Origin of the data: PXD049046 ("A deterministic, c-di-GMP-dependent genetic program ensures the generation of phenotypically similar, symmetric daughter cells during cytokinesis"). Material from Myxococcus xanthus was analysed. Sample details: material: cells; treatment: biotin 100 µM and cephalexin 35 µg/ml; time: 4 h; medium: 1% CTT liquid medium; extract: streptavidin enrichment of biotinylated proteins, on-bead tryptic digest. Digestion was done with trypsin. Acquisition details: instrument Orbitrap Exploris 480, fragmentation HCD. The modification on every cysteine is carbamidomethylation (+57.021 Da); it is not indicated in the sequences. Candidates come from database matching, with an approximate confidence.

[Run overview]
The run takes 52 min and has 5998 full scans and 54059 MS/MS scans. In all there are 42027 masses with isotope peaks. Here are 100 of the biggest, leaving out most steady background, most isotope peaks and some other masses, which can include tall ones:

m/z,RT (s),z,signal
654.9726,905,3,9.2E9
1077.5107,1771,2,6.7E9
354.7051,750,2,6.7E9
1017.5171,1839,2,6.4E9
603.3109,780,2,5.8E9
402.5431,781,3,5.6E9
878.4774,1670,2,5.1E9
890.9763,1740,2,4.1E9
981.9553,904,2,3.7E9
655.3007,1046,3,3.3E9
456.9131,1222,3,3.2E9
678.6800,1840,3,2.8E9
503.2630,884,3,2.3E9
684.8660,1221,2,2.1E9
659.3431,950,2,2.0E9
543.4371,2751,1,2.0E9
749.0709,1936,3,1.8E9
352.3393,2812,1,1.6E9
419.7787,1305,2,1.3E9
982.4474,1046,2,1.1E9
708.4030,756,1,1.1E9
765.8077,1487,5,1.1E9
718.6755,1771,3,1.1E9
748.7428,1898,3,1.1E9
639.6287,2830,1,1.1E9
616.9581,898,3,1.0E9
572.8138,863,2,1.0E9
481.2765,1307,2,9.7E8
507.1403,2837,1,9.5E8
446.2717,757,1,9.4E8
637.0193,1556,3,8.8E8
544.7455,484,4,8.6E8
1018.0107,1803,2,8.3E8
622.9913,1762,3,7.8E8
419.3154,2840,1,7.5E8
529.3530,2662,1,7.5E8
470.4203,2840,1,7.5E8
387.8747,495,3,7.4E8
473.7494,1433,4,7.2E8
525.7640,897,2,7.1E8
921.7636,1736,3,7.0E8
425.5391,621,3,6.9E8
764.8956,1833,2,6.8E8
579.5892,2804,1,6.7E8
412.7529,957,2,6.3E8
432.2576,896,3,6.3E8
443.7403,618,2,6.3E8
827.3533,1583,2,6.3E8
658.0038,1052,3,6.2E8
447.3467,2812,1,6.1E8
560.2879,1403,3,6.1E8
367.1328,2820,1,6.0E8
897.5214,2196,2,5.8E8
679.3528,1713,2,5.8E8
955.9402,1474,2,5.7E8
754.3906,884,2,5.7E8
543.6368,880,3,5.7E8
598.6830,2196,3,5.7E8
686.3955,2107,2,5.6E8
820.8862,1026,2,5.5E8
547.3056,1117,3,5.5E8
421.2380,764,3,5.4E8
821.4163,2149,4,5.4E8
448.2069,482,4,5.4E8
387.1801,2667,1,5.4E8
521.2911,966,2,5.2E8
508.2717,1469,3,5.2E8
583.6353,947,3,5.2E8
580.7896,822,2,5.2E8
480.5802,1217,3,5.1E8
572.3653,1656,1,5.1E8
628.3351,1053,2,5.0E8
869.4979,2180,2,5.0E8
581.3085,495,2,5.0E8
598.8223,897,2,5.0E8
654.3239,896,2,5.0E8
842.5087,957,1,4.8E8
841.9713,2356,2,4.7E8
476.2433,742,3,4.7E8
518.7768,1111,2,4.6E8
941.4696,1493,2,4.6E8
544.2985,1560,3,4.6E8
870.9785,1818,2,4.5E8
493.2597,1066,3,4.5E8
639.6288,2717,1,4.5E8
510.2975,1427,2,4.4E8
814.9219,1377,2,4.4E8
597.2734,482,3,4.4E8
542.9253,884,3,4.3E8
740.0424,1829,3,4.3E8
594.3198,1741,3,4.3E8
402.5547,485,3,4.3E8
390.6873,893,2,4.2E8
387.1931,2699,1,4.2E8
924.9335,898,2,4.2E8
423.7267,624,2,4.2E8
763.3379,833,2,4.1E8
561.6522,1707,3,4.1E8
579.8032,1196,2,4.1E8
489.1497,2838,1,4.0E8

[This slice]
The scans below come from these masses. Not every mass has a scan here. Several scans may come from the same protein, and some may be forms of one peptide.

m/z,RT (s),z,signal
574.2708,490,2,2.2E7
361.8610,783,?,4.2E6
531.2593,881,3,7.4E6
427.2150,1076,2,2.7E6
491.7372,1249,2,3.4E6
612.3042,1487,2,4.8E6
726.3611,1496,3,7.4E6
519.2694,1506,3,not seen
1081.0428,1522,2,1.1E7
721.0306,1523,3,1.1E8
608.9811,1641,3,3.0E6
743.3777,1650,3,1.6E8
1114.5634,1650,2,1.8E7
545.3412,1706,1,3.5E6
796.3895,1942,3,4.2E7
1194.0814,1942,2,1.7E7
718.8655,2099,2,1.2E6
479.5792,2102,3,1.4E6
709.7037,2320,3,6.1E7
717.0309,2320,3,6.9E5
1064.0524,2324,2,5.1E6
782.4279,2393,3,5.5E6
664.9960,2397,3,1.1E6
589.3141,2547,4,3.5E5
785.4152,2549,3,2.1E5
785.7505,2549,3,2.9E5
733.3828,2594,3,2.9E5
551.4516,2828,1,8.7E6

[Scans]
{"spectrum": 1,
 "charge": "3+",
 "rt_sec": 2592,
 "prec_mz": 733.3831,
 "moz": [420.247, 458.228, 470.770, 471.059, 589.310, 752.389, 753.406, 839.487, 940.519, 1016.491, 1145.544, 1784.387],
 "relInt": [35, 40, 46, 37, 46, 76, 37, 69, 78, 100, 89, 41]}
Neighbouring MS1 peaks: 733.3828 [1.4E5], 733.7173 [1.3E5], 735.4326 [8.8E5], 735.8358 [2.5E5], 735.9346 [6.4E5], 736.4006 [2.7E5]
Match: ARGVVLQDTLETYYDLVDK, probability 0.90
Assigned peaks: 420.247 b8^2+, 458.228 y7^2+, 470.770 b9^2+, 589.310 y5, 752.389 y6, 839.487 b8, 940.519 b9, 1016.491 y8, 1145.544 y9

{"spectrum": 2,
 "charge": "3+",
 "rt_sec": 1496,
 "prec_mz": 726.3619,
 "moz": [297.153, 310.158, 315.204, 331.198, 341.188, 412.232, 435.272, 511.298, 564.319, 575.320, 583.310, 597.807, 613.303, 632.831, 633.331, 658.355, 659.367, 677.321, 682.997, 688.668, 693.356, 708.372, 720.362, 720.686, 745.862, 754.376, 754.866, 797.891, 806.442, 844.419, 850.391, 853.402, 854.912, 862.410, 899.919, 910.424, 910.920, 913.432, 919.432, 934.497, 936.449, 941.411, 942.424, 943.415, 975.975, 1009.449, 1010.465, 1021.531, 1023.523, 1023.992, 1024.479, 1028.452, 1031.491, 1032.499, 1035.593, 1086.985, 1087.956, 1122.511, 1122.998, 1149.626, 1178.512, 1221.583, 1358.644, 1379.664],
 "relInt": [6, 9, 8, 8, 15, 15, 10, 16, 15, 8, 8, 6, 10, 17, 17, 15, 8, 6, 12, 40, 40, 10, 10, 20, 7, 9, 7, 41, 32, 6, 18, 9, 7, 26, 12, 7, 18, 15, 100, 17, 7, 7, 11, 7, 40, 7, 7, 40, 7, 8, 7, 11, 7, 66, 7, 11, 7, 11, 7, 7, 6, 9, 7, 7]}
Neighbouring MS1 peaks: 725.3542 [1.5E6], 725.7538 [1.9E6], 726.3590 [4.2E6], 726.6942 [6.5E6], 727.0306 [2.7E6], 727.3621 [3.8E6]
Match: IP[Oxidation]LNESQDDKSQIEEFIR, probability 0.90
Assigned peaks: 435.272 y3, 564.319 y4, 575.320 y9^2+, 583.310 b5, 632.831 y10^2+, 633.331 y10^2+ 13C, 677.321 b12-H2O^2+, 688.668 y17^3+, 693.356 y5, 720.362 p-H2O^3+, 720.686 p-NH3^3+, 745.862 y12-NH3^2+, 754.376 y12^2+, 797.891 y13^2+, 806.442 y6, 853.402 y14-H2O^2+, 862.410 y14^2+, 910.424 y15-H2O^2+, 910.920 y15-NH3^2+, 913.432 b8, 919.432 y15^2+, 934.497 y7, 975.975 y16^2+, 1021.531 y8, 1023.992 y17-NH3^2+, 1028.452 b9, 1032.499 y17^2+, 1149.626 y9

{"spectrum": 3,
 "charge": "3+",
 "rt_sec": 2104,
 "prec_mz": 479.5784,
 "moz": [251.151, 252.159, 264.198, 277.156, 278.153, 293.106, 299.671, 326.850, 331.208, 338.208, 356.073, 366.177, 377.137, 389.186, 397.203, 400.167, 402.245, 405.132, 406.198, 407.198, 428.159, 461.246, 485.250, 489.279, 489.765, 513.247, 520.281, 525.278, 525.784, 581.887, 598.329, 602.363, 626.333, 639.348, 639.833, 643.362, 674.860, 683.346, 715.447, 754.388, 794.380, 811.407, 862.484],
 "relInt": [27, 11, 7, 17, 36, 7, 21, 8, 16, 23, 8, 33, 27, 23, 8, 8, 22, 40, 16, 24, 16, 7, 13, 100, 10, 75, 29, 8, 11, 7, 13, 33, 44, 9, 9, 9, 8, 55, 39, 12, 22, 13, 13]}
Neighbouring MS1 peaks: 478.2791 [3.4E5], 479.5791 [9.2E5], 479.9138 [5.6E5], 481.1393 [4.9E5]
Match: LHDFLQYLEMK, probability 0.99
Assigned peaks: 251.151 b2, 277.156 internal-YL, 278.153 y2, 366.177 b3, 389.186 y3-H2O, 397.203 y6-H2O^2+, 406.198 y6^2+, 407.198 y3, 485.250 a4, 513.247 b4, 520.281 y4, 626.333 b5, 683.346 y5, 754.388 b6, 794.380 y6-NH3, 811.407 y6

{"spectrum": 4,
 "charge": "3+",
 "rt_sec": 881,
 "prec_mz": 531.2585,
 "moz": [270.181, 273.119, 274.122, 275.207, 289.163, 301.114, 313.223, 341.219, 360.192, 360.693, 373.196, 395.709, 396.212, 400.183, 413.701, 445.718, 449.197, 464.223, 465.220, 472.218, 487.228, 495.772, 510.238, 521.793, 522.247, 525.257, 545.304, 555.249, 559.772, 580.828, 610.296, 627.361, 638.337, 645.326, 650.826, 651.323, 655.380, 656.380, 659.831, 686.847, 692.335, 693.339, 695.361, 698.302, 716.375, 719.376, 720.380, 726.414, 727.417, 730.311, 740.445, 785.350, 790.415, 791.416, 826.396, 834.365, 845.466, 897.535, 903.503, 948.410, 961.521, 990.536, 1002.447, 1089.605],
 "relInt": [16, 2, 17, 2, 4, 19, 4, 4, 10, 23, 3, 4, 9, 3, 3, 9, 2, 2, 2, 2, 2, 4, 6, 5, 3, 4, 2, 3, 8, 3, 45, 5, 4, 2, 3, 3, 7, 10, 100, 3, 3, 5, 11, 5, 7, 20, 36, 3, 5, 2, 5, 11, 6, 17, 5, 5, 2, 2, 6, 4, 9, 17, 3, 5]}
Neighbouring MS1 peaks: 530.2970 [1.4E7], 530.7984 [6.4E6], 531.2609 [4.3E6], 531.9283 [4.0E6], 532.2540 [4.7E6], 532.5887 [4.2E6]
Match: CIVTVEGRVENCR, probability 0.99
Assigned peaks: 274.122 b2, 445.718 y7^2+, 449.197 y3, 510.238 y8^2+, 525.257 p-H2O^3+, 559.772 y9^2+, 610.296 y10^2+, 650.826 y11-H2O^2+, 651.323 y11-NH3^2+, 659.831 y11^2+, 716.375 y12^2+, 1002.447 y8-NH3
Probably mixed in: TVNDAVSYINTHKK (3+, m/z 530.62): 275.207 y2, 627.361 y5, 740.445 y6, 903.503 y7, 990.536 y8, 1089.605 y9

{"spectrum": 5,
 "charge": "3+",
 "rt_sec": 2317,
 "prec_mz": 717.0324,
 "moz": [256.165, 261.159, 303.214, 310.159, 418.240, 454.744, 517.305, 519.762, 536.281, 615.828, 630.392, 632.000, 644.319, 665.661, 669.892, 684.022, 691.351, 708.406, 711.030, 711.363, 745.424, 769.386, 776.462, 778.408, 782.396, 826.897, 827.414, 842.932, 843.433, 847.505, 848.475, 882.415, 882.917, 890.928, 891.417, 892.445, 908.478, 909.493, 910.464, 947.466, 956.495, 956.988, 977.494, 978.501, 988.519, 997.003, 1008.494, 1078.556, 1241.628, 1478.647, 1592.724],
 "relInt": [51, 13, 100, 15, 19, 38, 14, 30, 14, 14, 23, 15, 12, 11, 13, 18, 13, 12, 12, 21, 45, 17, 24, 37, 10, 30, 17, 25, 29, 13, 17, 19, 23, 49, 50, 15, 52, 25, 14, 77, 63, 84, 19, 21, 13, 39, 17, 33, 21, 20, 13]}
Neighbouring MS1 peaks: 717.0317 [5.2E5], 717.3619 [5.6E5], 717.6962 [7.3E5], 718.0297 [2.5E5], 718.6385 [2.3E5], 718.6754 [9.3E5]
Match: GVVLQDTLETYYDLVDKR and a sodium ion in place of a proton (+21.982 Da), position not fixed by the fragments, probability 0.90
Assigned peaks: 256.165 b3, 303.214 y2, 418.240 y3, 454.744 y7^2+, 517.305 y4, 536.281 y8^2+, 630.392 y5, 711.030 p-H2O^3+, 711.363 p-NH3^3+, 745.424 y6, 769.386 y12^2+, 826.897 y13^2+, 882.415 y14-NH3^2+, 882.917 y14-NH3^2+ 13C, 890.928 y14^2+, 908.478 y7, 947.466 y15^2+, 977.494 b9, 978.501 b9 13C, 997.003 y16^2+, 1078.556 b10

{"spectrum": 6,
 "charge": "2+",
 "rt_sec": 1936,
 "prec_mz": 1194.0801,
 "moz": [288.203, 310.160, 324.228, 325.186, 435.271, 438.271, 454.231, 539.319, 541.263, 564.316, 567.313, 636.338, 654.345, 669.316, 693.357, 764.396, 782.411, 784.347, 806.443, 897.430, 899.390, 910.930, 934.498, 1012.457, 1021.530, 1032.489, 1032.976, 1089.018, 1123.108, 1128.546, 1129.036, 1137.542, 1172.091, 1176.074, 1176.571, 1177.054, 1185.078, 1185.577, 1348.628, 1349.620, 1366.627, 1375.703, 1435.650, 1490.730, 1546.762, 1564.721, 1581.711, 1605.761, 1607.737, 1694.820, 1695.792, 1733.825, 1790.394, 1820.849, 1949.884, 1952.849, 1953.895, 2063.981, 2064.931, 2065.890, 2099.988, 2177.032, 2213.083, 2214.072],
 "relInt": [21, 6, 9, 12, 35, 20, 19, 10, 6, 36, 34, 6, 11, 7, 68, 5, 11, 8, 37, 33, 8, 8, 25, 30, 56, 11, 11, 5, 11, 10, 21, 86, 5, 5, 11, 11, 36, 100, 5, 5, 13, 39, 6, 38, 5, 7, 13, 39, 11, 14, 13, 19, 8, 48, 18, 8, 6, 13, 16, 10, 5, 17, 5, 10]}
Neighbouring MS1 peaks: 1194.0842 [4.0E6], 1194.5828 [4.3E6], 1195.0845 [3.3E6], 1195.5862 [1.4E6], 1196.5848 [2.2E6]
Compared with scan 2, the neutral mass is about 210.08 Da heavier. Recurring here: that scan's y3, y4, y5, y6, y7 and y8. Moved by the same mass, divided by the ion's charge: scan 2's y17^2+ to 1137.542.
Match: IPLNESQDDK[Biotin]SQIEEFIR, probability 0.90
Assigned peaks: 288.203 y2, 324.228 b3, 325.186 internal-PLN, 435.271 y3, 438.271 b4, 454.231 internal-PLNE, 539.319 a5, 541.263 internal-PLNES, 564.316 y4, 567.313 b5, 636.338 b6-H2O, 654.345 b6, 669.316 internal-PLNESQ, 693.357 y5, 764.396 b7-H2O, 782.411 b7, 806.443 y6, 897.430 b8, 910.930 y13^2+, 934.498 y7, 1012.457 b9, 1021.530 y8, 1089.018 y16^2+, 1128.546 y17-H2O^2+, 1129.036 y17-NH3^2+, 1137.542 y17^2+, 1185.078 p-H2O^2+, 1185.577 p-NH3^2+, 1348.628 b10-H2O, 1349.620 b10-NH3, 1366.627 b10, 1375.703 y9, 1435.650 b11-H2O, 1490.730 y10, 1581.711 b12, 1605.761 y11, 1694.820 b13, 1733.825 y12, 1820.849 y13, 1949.884 y14, 2177.032 y16

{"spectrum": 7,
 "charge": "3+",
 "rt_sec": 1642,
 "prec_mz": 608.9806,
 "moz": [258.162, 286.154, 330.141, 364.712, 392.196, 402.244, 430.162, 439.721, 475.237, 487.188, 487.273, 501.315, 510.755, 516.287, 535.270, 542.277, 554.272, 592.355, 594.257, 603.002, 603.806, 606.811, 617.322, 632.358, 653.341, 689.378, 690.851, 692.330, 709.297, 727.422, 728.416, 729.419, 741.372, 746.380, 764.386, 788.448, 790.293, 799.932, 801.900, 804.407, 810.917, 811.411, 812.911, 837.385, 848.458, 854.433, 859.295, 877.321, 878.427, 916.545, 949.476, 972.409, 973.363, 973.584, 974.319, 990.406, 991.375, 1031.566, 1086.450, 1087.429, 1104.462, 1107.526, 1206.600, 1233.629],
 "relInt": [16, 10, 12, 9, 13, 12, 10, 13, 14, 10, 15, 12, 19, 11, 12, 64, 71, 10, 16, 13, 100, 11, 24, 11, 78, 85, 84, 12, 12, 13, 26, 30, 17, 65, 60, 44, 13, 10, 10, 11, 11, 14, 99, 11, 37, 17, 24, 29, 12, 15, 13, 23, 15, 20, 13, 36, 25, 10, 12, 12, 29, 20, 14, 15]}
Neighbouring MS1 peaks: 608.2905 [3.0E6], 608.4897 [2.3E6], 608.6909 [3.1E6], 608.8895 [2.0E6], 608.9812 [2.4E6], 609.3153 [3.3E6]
Match: TVPFFSDDKVGMVQVR, probability 0.99
Assigned peaks: 392.196 internal-PFF, 402.244 y3, 501.315 y4, 516.287 y9^2+, 542.277 y14^3+, 594.257 internal-PFFSD, 617.322 y11^2+, 632.358 y5, 689.378 y6, 690.851 y12^2+, 764.386 y13^2+, 788.448 y7, 804.407 y14-NH3^2+, 812.911 y14^2+, 916.545 y8, 1031.566 y9, 1233.629 y11

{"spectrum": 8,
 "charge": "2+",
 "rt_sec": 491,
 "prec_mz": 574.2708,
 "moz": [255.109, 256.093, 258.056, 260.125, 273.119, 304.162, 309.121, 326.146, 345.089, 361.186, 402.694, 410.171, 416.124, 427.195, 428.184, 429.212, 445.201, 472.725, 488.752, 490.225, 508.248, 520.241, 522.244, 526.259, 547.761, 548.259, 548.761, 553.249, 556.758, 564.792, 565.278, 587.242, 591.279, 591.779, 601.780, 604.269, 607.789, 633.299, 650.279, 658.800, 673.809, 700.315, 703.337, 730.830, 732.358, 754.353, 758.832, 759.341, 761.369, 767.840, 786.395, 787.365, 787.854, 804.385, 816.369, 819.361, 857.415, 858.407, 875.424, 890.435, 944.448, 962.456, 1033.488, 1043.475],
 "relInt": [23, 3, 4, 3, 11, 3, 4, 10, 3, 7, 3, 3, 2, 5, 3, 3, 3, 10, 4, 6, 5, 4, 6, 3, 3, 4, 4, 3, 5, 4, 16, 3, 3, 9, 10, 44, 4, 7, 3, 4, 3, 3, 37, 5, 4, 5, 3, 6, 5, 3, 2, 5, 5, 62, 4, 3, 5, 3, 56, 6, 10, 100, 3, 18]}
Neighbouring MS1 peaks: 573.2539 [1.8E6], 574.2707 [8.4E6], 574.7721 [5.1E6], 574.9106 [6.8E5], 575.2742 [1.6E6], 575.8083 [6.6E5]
Match: NASATVNEDAR, probability 0.99
Assigned peaks: 255.109 b3-H2O, 256.093 b3-NH3, 260.125 internal-SAT, 273.119 b3, 326.146 b4-H2O, 361.186 y3, 402.694 y7^2+, 427.195 b5-H2O, 428.184 b5-NH3, 429.212 y8-H2O^2+, 445.201 b5, 472.725 y9-H2O^2+, 490.225 y4, 508.248 y10-H2O^2+, 526.259 b6-H2O, 587.242 y5-NH3, 604.269 y5, 703.337 y6, 787.365 b8, 804.385 y7, 857.415 y8-H2O, 858.407 y8-NH3, 875.424 y8, 944.448 y9-H2O, 962.456 y9, 1033.488 y10

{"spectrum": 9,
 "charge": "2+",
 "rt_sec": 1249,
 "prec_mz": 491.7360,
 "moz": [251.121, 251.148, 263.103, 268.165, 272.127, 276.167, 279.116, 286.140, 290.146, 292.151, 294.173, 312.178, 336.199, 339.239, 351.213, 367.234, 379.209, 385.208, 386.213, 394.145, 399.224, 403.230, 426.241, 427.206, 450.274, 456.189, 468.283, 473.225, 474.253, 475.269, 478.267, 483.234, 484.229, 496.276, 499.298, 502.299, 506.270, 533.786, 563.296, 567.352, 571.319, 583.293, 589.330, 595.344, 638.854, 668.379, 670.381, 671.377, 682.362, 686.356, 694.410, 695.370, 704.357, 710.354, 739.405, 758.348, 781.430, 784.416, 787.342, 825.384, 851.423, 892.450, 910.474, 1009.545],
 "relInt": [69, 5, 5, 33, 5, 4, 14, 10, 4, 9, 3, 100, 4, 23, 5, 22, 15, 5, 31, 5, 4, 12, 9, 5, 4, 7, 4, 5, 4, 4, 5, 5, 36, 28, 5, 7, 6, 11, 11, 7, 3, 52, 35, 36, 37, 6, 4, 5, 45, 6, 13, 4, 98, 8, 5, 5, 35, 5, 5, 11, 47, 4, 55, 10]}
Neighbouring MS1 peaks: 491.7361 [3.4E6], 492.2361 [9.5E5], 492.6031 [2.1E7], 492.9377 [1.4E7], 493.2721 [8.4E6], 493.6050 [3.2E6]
Match: MFDSVLDR, probability 0.99
Assigned peaks: 251.121 a2, 279.116 b2, 290.146 y2, 394.145 b3, 403.230 y3, 502.299 y4, 571.319 y5-H2O, 589.330 y5, 704.357 y6, 851.423 y7
Probably mixed in: AQPLGVEVVVGDHR (3+, m/z 492.60): 312.178 y2, 427.206 y3, 484.229 y4, 583.293 y5, 682.362 y6, 695.370 b7, 781.430 y7, 910.474 y8, 1009.545 y9

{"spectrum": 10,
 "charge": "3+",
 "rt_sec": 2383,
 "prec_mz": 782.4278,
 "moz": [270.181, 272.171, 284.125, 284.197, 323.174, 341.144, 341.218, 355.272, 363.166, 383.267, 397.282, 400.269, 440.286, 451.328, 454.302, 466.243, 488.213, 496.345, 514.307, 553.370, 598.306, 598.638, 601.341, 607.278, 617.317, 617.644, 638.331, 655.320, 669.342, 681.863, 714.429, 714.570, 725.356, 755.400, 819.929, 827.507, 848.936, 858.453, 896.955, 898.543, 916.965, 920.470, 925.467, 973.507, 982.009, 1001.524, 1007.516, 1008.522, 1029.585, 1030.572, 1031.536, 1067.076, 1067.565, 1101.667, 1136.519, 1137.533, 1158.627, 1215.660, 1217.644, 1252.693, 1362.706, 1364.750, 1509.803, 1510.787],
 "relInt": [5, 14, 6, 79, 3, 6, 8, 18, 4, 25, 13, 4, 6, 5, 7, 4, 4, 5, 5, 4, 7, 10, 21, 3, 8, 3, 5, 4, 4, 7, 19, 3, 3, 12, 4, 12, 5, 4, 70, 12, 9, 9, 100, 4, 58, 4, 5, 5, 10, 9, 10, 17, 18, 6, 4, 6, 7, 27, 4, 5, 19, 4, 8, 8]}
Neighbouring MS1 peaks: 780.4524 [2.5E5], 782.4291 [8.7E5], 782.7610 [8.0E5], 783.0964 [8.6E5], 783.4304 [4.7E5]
Match: VLAVLGPGEFFGEMAIISNKPR, probability 0.99
Assigned peaks: 270.181 internal-VLG, 272.171 y2, 284.125 internal-PGE, 284.197 b3, 341.144 internal-GPGE, 341.218 internal-AVLG, 355.272 a4, 383.267 b4, 397.282 internal-LAVL, 400.269 y3, 496.345 b5, 514.307 y4, 553.370 b6, 601.341 y5, 681.863 y12^2+, 714.429 y6, 755.400 y13^2+, 819.929 y14^2+, 827.507 y7, 896.955 y16^2+, 898.543 y8, 916.965 y17-NH3^2+, 925.467 y17^2+, 973.507 y18-NH3^2+, 982.009 y18^2+, 1029.585 y9, 1031.536 y19^2+, 1067.076 y20^2+, 1158.627 y10, 1215.660 y11, 1362.706 y12, 1509.803 y13

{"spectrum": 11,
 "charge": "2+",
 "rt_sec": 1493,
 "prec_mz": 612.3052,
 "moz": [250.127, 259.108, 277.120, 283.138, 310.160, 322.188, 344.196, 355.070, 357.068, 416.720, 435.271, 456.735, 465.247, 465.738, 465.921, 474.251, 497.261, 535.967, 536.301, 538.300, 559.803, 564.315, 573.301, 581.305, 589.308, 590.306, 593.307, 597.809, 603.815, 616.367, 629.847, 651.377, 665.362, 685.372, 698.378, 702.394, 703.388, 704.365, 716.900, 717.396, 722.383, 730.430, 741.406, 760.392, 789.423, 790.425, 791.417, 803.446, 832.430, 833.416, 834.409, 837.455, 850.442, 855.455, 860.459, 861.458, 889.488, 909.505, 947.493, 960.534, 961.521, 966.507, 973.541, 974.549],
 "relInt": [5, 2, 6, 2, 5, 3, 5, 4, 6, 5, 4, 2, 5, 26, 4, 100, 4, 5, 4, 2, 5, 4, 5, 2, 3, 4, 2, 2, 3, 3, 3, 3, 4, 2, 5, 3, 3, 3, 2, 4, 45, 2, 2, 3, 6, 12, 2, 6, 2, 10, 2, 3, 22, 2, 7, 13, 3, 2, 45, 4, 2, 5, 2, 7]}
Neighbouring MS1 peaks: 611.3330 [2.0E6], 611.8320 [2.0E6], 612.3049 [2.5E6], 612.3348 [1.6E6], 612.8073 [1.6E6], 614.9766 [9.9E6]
Match: EFPQGTELFR, probability 0.99
Assigned peaks: 259.108 b2-H2O, 277.120 b2, 283.138 internal-PQG, 322.188 y2, 416.720 y7-H2O^2+, 435.271 y3, 465.247 y8-H2O^2+, 465.738 y8-NH3^2+, 474.251 y8^2+, 564.315 y4, 665.362 y5, 722.383 y6, 832.430 y7-H2O, 833.416 y7-NH3, 850.442 y7, 947.493 y8

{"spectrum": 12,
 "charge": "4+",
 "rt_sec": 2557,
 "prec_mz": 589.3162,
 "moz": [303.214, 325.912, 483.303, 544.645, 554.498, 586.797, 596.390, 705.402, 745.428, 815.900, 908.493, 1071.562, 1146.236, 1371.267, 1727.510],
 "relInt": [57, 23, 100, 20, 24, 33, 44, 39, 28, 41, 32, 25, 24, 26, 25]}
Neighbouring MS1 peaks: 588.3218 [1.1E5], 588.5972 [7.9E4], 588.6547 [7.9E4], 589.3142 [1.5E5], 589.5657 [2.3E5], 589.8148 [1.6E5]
Against scan 5, the neutral mass is about 205.16 Da heavier. The peaks in common include that scan's y2, y6 and y7.
Match: ARGVVLQDTLETYYDLVDKR, probability 0.90
Assigned peaks: 303.214 y2, 483.303 b5, 586.797 y9^2+, 596.390 b6, 745.428 y6, 815.900 y13^2+, 908.493 y7, 1071.562 y8

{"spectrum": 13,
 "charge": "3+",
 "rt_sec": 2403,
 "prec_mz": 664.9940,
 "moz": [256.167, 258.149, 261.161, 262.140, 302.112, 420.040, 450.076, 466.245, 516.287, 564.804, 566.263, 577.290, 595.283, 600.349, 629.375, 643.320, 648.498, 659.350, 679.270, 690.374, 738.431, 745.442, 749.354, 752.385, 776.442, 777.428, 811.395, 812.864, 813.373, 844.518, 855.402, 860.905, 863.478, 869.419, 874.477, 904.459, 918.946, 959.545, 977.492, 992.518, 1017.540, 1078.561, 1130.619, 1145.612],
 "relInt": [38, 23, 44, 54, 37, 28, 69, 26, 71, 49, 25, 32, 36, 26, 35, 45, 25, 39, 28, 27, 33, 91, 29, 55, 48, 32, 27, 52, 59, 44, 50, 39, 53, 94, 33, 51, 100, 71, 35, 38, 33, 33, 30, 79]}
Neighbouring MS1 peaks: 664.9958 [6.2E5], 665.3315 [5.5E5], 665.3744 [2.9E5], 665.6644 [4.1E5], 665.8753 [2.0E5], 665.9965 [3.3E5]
Match: GVVLQDTLETYYDLVDK with a sodium ion in place of a proton (+21.982 Da); the site is not settled, probability 0.40; none of these, probability 0.60
Assigned peaks: 256.167 b3, 262.140 y2, 752.385 y6, 812.864 y13^2+, 813.373 y13^2+ 13C, 860.905 y14-NH3^2+, 869.419 y14^2+, 918.946 y15^2+, 977.492 b9

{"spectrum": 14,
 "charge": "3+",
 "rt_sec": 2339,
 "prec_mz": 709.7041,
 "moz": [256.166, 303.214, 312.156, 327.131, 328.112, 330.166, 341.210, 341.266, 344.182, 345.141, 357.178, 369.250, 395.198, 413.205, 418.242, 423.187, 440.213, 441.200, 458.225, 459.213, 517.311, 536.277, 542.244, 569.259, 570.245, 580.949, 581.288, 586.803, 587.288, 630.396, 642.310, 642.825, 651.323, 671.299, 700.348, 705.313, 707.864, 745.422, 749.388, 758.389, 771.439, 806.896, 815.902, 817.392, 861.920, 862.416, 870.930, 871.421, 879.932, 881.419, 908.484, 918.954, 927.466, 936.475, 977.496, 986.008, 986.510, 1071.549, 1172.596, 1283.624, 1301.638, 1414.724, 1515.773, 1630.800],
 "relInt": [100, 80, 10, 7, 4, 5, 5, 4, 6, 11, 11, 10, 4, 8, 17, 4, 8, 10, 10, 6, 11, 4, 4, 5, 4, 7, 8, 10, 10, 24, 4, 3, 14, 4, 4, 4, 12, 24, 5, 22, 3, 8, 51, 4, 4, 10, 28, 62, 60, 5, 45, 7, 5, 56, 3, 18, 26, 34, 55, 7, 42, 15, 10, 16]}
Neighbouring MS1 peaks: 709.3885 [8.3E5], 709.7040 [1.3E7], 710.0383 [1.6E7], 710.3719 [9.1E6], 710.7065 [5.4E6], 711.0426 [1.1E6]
Against scan 5, this peptide measures about 21.98 Da lighter. Recurring here: that scan's b3, y2, y3, y4, y5, y6, y7 and y8^2+. Shifted by that mass, divided by the ion's charge: scan 5's y12^2+ to 758.389, y13^2+ to 815.902, y14^2+ to 879.932, y15^2+ to 936.475, y16^2+ to 986.008.
Match: GVVLQDTLETYYDLVDKR, probability 0.99
Assigned peaks: 256.166 b3, 303.214 y2, 312.156 internal-DTL-H2O, 327.131 internal-QDT-H2O, 330.166 internal-DTL, 344.182 internal-TLE, 345.141 internal-QDT, 357.178 internal-LQD, 369.250 b4, 418.242 y3, 458.225 internal-LQDT, 517.311 y4, 536.277 y8^2+, 586.803 y9^2+, 630.396 y5, 651.323 y10^2+, 707.864 y11^2+, 745.422 y6, 749.388 y12-H2O^2+, 758.389 y12^2+, 806.896 y13-H2O^2+, 815.902 y13^2+, 870.930 y14-H2O^2+, 871.421 y14-NH3^2+, 879.932 y14^2+, 908.484 y7, 927.466 y15-H2O^2+, 936.475 y15^2+, 977.496 y16-NH3^2+, 986.008 y16^2+, 986.510 y16^2+ 13C, 1071.549 y8, 1172.596 y9, 1283.624 y10-H2O, 1301.638 y10, 1414.724 y11, 1515.773 y12, 1630.800 y13

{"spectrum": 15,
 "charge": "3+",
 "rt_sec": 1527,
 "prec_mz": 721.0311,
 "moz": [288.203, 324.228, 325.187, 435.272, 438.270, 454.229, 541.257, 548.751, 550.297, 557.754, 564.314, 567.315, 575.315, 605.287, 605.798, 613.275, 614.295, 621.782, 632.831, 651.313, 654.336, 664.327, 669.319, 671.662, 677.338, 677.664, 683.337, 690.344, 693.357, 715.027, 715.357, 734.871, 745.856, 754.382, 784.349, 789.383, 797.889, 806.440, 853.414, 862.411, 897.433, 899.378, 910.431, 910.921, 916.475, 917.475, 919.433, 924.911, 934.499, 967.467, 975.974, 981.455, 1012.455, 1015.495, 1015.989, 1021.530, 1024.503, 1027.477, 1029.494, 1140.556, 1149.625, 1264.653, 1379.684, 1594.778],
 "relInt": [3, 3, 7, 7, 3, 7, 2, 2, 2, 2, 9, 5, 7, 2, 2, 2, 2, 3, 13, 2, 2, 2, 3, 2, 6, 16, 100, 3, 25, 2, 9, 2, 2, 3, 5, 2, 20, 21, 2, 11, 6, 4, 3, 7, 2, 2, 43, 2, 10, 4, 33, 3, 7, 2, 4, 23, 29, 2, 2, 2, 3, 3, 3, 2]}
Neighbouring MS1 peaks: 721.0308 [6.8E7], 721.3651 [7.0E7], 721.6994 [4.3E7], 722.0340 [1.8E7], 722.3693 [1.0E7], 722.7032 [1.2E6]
Relative to scan 2, this peptide measures about 15.99 Da lighter. The peaks in common include scan 2's y8, y9, y9^2+, y10^2+, y13^2+, y14^2+, y15^2+ and y16^2+. Shifted by that mass, divided by the ion's charge: that scan's b5 to 567.315, b8 to 897.433, b9 to 1012.455, y17^2+ to 1024.503, y17^3+ to 683.337.
Match: IPLNESQDDKSQIEEFIR, probability 0.99
Assigned peaks: 288.203 y2, 324.228 b3, 325.187 internal-PLN, 435.272 y3, 438.270 b4, 454.229 internal-PLNE, 564.314 y4, 567.315 b5, 575.315 y9^2+, 605.287 b11-H2O^2+, 614.295 b11^2+, 632.831 y10^2+, 669.319 b12-H2O^2+, 683.337 y17^3+, 690.344 y11^2+, 693.357 y5, 715.027 p-H2O^3+, 715.357 p-NH3^3+, 734.871 b13^2+, 745.856 y12-NH3^2+, 789.383 y13-NH3^2+, 797.889 y13^2+, 806.440 y6, 862.411 y14^2+, 897.433 b8, 910.431 y15-H2O^2+, 910.921 y15-NH3^2+, 917.475 y7-NH3, 919.433 y15^2+, 934.499 y7, 967.467 y16-NH3^2+, 975.974 y16^2+, 1012.455 b9, 1015.495 y17-H2O^2+, 1015.989 y17-NH3^2+, 1021.530 y8, 1024.503 y17^2+, 1140.556 b10, 1149.625 y9, 1264.653 y10, 1379.684 y11, 1594.778 y13

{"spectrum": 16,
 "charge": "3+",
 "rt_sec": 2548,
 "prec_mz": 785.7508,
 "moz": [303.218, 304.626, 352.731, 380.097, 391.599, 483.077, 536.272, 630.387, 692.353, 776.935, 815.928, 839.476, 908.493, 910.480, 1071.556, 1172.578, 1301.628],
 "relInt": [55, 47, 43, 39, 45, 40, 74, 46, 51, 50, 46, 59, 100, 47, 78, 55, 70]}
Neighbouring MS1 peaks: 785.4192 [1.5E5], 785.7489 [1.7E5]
Match: ARGVVLQDTLETYYDLVDKR at M+1, probability 0.90
Assigned peaks: 303.218 y2, 536.272 y8^2+, 630.387 y5, 839.476 b8, 908.493 y7, 910.480 b16-H2O^2+, 1071.556 y8, 1172.578 y9, 1301.628 y10

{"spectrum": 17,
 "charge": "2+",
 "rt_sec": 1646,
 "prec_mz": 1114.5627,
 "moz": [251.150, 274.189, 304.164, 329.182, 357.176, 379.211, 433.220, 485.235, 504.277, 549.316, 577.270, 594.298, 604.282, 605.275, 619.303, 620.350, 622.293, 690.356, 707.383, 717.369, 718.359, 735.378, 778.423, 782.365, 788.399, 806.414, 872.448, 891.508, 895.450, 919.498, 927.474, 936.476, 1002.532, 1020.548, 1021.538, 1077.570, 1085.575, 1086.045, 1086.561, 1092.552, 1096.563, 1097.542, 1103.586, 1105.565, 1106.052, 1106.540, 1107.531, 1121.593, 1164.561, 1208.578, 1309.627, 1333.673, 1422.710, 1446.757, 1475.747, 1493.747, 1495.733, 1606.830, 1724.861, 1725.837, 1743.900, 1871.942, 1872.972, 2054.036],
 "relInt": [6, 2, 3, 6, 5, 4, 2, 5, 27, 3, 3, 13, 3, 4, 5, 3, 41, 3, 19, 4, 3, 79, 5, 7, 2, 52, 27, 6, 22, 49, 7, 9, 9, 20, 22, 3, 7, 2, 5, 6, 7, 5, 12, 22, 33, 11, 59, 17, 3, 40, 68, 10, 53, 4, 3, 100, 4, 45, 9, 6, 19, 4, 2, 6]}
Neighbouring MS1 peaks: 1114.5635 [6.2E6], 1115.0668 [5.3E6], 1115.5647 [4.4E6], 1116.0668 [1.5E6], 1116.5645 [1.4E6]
Match: GEGIQHLALTTPDIYDTVER, probability 0.99
Assigned peaks: 251.150 internal-HL, 304.164 y2, 329.182 a4, 357.176 b4, 379.211 internal-IQH, 485.235 b5, 504.277 y4, 594.298 a6, 604.282 b6-H2O, 619.303 y5, 622.293 b6, 707.383 a7, 717.369 b7-H2O, 735.378 b7, 778.423 a8, 782.365 y6, 788.399 b8-H2O, 806.414 b8, 872.448 y15^2+, 891.508 a9, 895.450 y7, 919.498 b9, 927.474 y16-H2O^2+, 936.476 y16^2+, 1002.532 b10-H2O, 1020.548 b10, 1021.538 y18^2+, 1086.045 y19^2+, 1103.586 b11-H2O, 1105.565 p-H2O^2+, 1106.052 p-NH3^2+, 1107.531 y9, 1121.593 b11, 1208.578 y10, 1309.627 y11, 1333.673 b13, 1422.710 y12, 1446.757 b14, 1475.747 y13-H2O, 1493.747 y13, 1606.830 y14, 1724.861 b16, 1743.900 y15, 1871.942 y16

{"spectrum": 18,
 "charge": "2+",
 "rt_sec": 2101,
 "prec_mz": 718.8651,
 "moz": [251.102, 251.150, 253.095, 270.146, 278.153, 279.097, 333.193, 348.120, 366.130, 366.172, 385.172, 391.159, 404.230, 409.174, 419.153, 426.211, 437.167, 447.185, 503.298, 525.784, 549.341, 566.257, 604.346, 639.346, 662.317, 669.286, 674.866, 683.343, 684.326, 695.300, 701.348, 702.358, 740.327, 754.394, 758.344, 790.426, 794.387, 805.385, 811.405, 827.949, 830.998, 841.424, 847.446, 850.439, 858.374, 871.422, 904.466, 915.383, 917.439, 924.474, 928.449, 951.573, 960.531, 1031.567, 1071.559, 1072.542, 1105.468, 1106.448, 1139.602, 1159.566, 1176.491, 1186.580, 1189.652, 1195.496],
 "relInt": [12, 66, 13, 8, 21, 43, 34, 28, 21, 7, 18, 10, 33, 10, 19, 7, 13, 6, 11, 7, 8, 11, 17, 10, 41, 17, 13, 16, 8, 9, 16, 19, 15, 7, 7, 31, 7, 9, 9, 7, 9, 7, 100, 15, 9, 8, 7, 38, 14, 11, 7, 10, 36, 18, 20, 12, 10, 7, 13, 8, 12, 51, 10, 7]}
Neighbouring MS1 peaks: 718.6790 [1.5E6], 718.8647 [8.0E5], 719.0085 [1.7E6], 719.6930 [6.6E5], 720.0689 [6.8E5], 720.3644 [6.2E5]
Same neutral mass as scan 3, at another charge and at about the same time. Recurring here: that scan's b2, b3, b6, y2, y5 and y6.
Match: LHDFLQYLEMK, probability 0.99
Assigned peaks: 251.150 b2, 278.153 y2, 366.172 b3, 662.317 y10^2+, 683.343 y5, 754.394 b6, 794.387 y6-NH3, 811.405 y6, 917.439 b7, 924.474 y7, 1071.559 y8, 1159.566 b9, 1186.580 y9
Probably mixed in: YDSAPATDGSGTALGWTVAWK (3+, m/z 718.67): 279.097 b2, 333.193 y2, 366.130 b3, 404.230 y3, 437.167 b4, 503.298 y4, 604.346 y5, 790.426 y6, 847.446 y7, 960.531 y8, 1031.567 y9

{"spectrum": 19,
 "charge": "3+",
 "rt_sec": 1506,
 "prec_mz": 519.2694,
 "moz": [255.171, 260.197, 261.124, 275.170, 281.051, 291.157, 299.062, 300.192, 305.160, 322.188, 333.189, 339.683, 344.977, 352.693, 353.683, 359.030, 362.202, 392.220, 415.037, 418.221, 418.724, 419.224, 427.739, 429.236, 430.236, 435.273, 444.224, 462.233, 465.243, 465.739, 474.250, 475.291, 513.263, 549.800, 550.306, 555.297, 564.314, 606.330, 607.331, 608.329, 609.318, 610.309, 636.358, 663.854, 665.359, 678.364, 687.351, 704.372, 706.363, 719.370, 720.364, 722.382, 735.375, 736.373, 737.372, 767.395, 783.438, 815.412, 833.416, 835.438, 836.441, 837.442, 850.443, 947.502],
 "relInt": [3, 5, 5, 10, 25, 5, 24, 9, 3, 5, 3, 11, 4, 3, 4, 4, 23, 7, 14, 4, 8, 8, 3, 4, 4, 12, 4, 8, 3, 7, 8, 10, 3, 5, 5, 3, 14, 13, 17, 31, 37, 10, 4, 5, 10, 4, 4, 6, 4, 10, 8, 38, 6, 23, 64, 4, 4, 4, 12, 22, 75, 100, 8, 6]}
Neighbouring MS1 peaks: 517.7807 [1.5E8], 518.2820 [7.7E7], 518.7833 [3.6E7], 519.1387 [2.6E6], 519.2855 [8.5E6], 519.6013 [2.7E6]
Compared with scan 11, this peptide measures about 332.19 Da heavier. The peaks in common include that scan's y2, y3, y4, y5, y6, y7, y8 and y8^2+.
Match: FGKEFPQGTELFR, probability 0.99
Assigned peaks: 305.160 b5^2+, 322.188 y2, 333.189 b3, 352.693 y6-H2O^2+, 353.683 b6^2+, 435.273 y3, 444.224 b4-H2O, 462.233 b4, 465.243 y8-H2O^2+, 465.739 y8-NH3^2+, 474.250 y8^2+, 513.263 p-H2O^3+, 564.314 y4, 665.359 y5, 678.364 a6, 704.372 y6-H2O, 706.363 b6, 722.382 y6, 833.416 y7-NH3, 850.443 y7, 947.502 y8
Probably mixed in: SLVEMLSAGK (2+, m/z 517.78): 275.170 y3, 300.192 b3, 362.202 y4, 429.236 b4, 475.291 y5, 606.330 y6, 735.375 y7

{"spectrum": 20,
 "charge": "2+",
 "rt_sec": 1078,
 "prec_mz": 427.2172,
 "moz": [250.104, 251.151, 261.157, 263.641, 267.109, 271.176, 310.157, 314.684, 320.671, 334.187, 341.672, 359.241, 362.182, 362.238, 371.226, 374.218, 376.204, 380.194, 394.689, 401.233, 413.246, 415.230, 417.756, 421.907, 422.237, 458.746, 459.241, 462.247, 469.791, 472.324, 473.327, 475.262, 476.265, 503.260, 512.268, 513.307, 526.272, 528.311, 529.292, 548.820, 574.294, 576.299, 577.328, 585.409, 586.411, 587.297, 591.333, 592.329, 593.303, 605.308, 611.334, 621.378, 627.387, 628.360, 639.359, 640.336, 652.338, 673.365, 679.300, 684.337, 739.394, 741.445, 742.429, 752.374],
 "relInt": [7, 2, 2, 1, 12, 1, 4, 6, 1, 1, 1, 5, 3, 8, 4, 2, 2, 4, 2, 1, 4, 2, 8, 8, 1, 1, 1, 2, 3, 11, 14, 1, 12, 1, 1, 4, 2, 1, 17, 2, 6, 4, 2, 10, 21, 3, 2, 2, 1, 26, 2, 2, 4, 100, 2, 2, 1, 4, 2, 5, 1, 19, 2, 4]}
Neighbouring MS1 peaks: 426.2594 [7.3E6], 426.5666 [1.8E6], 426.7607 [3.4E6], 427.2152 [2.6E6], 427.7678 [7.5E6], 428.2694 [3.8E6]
Match: TFEGMIR, probability 0.90
Assigned peaks: 271.176 y2-NH3, 401.233 y3-H2O, 459.241 y4-NH3, 476.265 y4, 587.297 y5-H2O, 605.308 y5, 679.300 b6, 752.374 y6
Probably mixed in: EHILLAR (2+, m/z 426.26): 267.109 b2, 359.241 y3, 380.194 b3, 472.324 y4, 585.409 y5

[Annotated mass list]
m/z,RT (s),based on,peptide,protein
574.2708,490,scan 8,NASATVNEDAR,Crp/Fnr family transcriptional regulator (A0A4Y6C7K3)
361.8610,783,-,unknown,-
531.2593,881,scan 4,CIVTVEGRVENCR,Energy transducer TonB (A0AAE6FX81)
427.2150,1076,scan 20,TFEGMIR,Crp/Fnr family transcriptional regulator (A0A4Y6C7K3)
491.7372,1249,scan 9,MFDSVLDR,Energy transducer TonB (A0AAE6FX81)
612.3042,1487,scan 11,EFPQGTELFR,Crp/Fnr family transcriptional regulator (A0A4Y6C7K3)
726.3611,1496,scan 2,IP[Oxidation]LNESQDDKSQIEEFIR,hppD
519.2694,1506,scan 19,FGKEFPQGTELFR,Crp/Fnr family transcriptional regulator (A0A4Y6C7K3)
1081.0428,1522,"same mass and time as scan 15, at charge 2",IPLNESQDDKSQIEEFIR,hppD
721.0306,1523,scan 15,IPLNESQDDKSQIEEFIR,hppD
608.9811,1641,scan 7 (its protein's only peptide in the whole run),TVPFFSDDKVGMVQVR,Glycosyl transferase family 2 (A0A4Y6BWG8) (rests on one peptide)
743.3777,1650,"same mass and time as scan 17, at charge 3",GEGIQHLALTTPDIYDTVER,hppD
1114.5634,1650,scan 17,GEGIQHLALTTPDIYDTVER,hppD
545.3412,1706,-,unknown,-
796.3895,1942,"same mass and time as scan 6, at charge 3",IPLNESQDDK[Biotin]SQIEEFIR,hppD
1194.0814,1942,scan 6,IPLNESQDDK[Biotin]SQIEEFIR,hppD
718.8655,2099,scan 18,LHDFLQYLEMK,Crp/Fnr family transcriptional regulator (A0A4Y6C7K3)
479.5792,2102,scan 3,LHDFLQYLEMK,Crp/Fnr family transcriptional regulator (A0A4Y6C7K3)
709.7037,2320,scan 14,GVVLQDTLETYYDLVDKR,hppD
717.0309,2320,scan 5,"GVVLQDTLETYYDLVDKR plus a sodium ion in place of a proton (+21.982 Da), site not determined",hppD
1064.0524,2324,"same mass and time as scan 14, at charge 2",GVVLQDTLETYYDLVDKR,hppD
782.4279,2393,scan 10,VLAVLGPGEFFGEMAIISNKPR,Crp/Fnr family transcriptional regulator (A0A4Y6C7K3)
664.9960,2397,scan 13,"GVVLQDTLETYYDLVDK, carrying a sodium ion in place of a proton (+21.982 Da) at an undetermined site (only a guess)","hppD, if the peptide is right"
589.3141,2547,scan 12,ARGVVLQDTLETYYDLVDKR,hppD
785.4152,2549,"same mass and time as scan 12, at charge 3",ARGVVLQDTLETYYDLVDKR,hppD
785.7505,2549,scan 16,ARGVVLQDTLETYYDLVDKR at M+1,hppD
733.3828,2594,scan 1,ARGVVLQDTLETYYDLVDK,hppD
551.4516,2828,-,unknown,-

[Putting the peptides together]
- Scans 1, 2, 5, 6, 12, 14, 15, 16 and 17: 5 peptides of 4-hydroxyphenylpyruvate dioxygenase (hppD, Q1D8M0). These scans cover residues 215-232, 236-255 and 258-277 of its 354 residues. Scan 13 may belong here too.
- Scans 3, 8, 10, 11, 18, 19 and 20: 6 peptides of Crp/Fnr family transcriptional regulator (HNV28_24095, A0A4Y6C7K3). These scans cover residues 11-23, 51-83, 91-97 and 200-210 of its 216 residues.
- Scans 4 and 9: 2 peptides of Energy transducer TonB (BHS09_07155, A0AAE6FX81). These scans cover residues 1-8 and 193-205 of its 250 residues.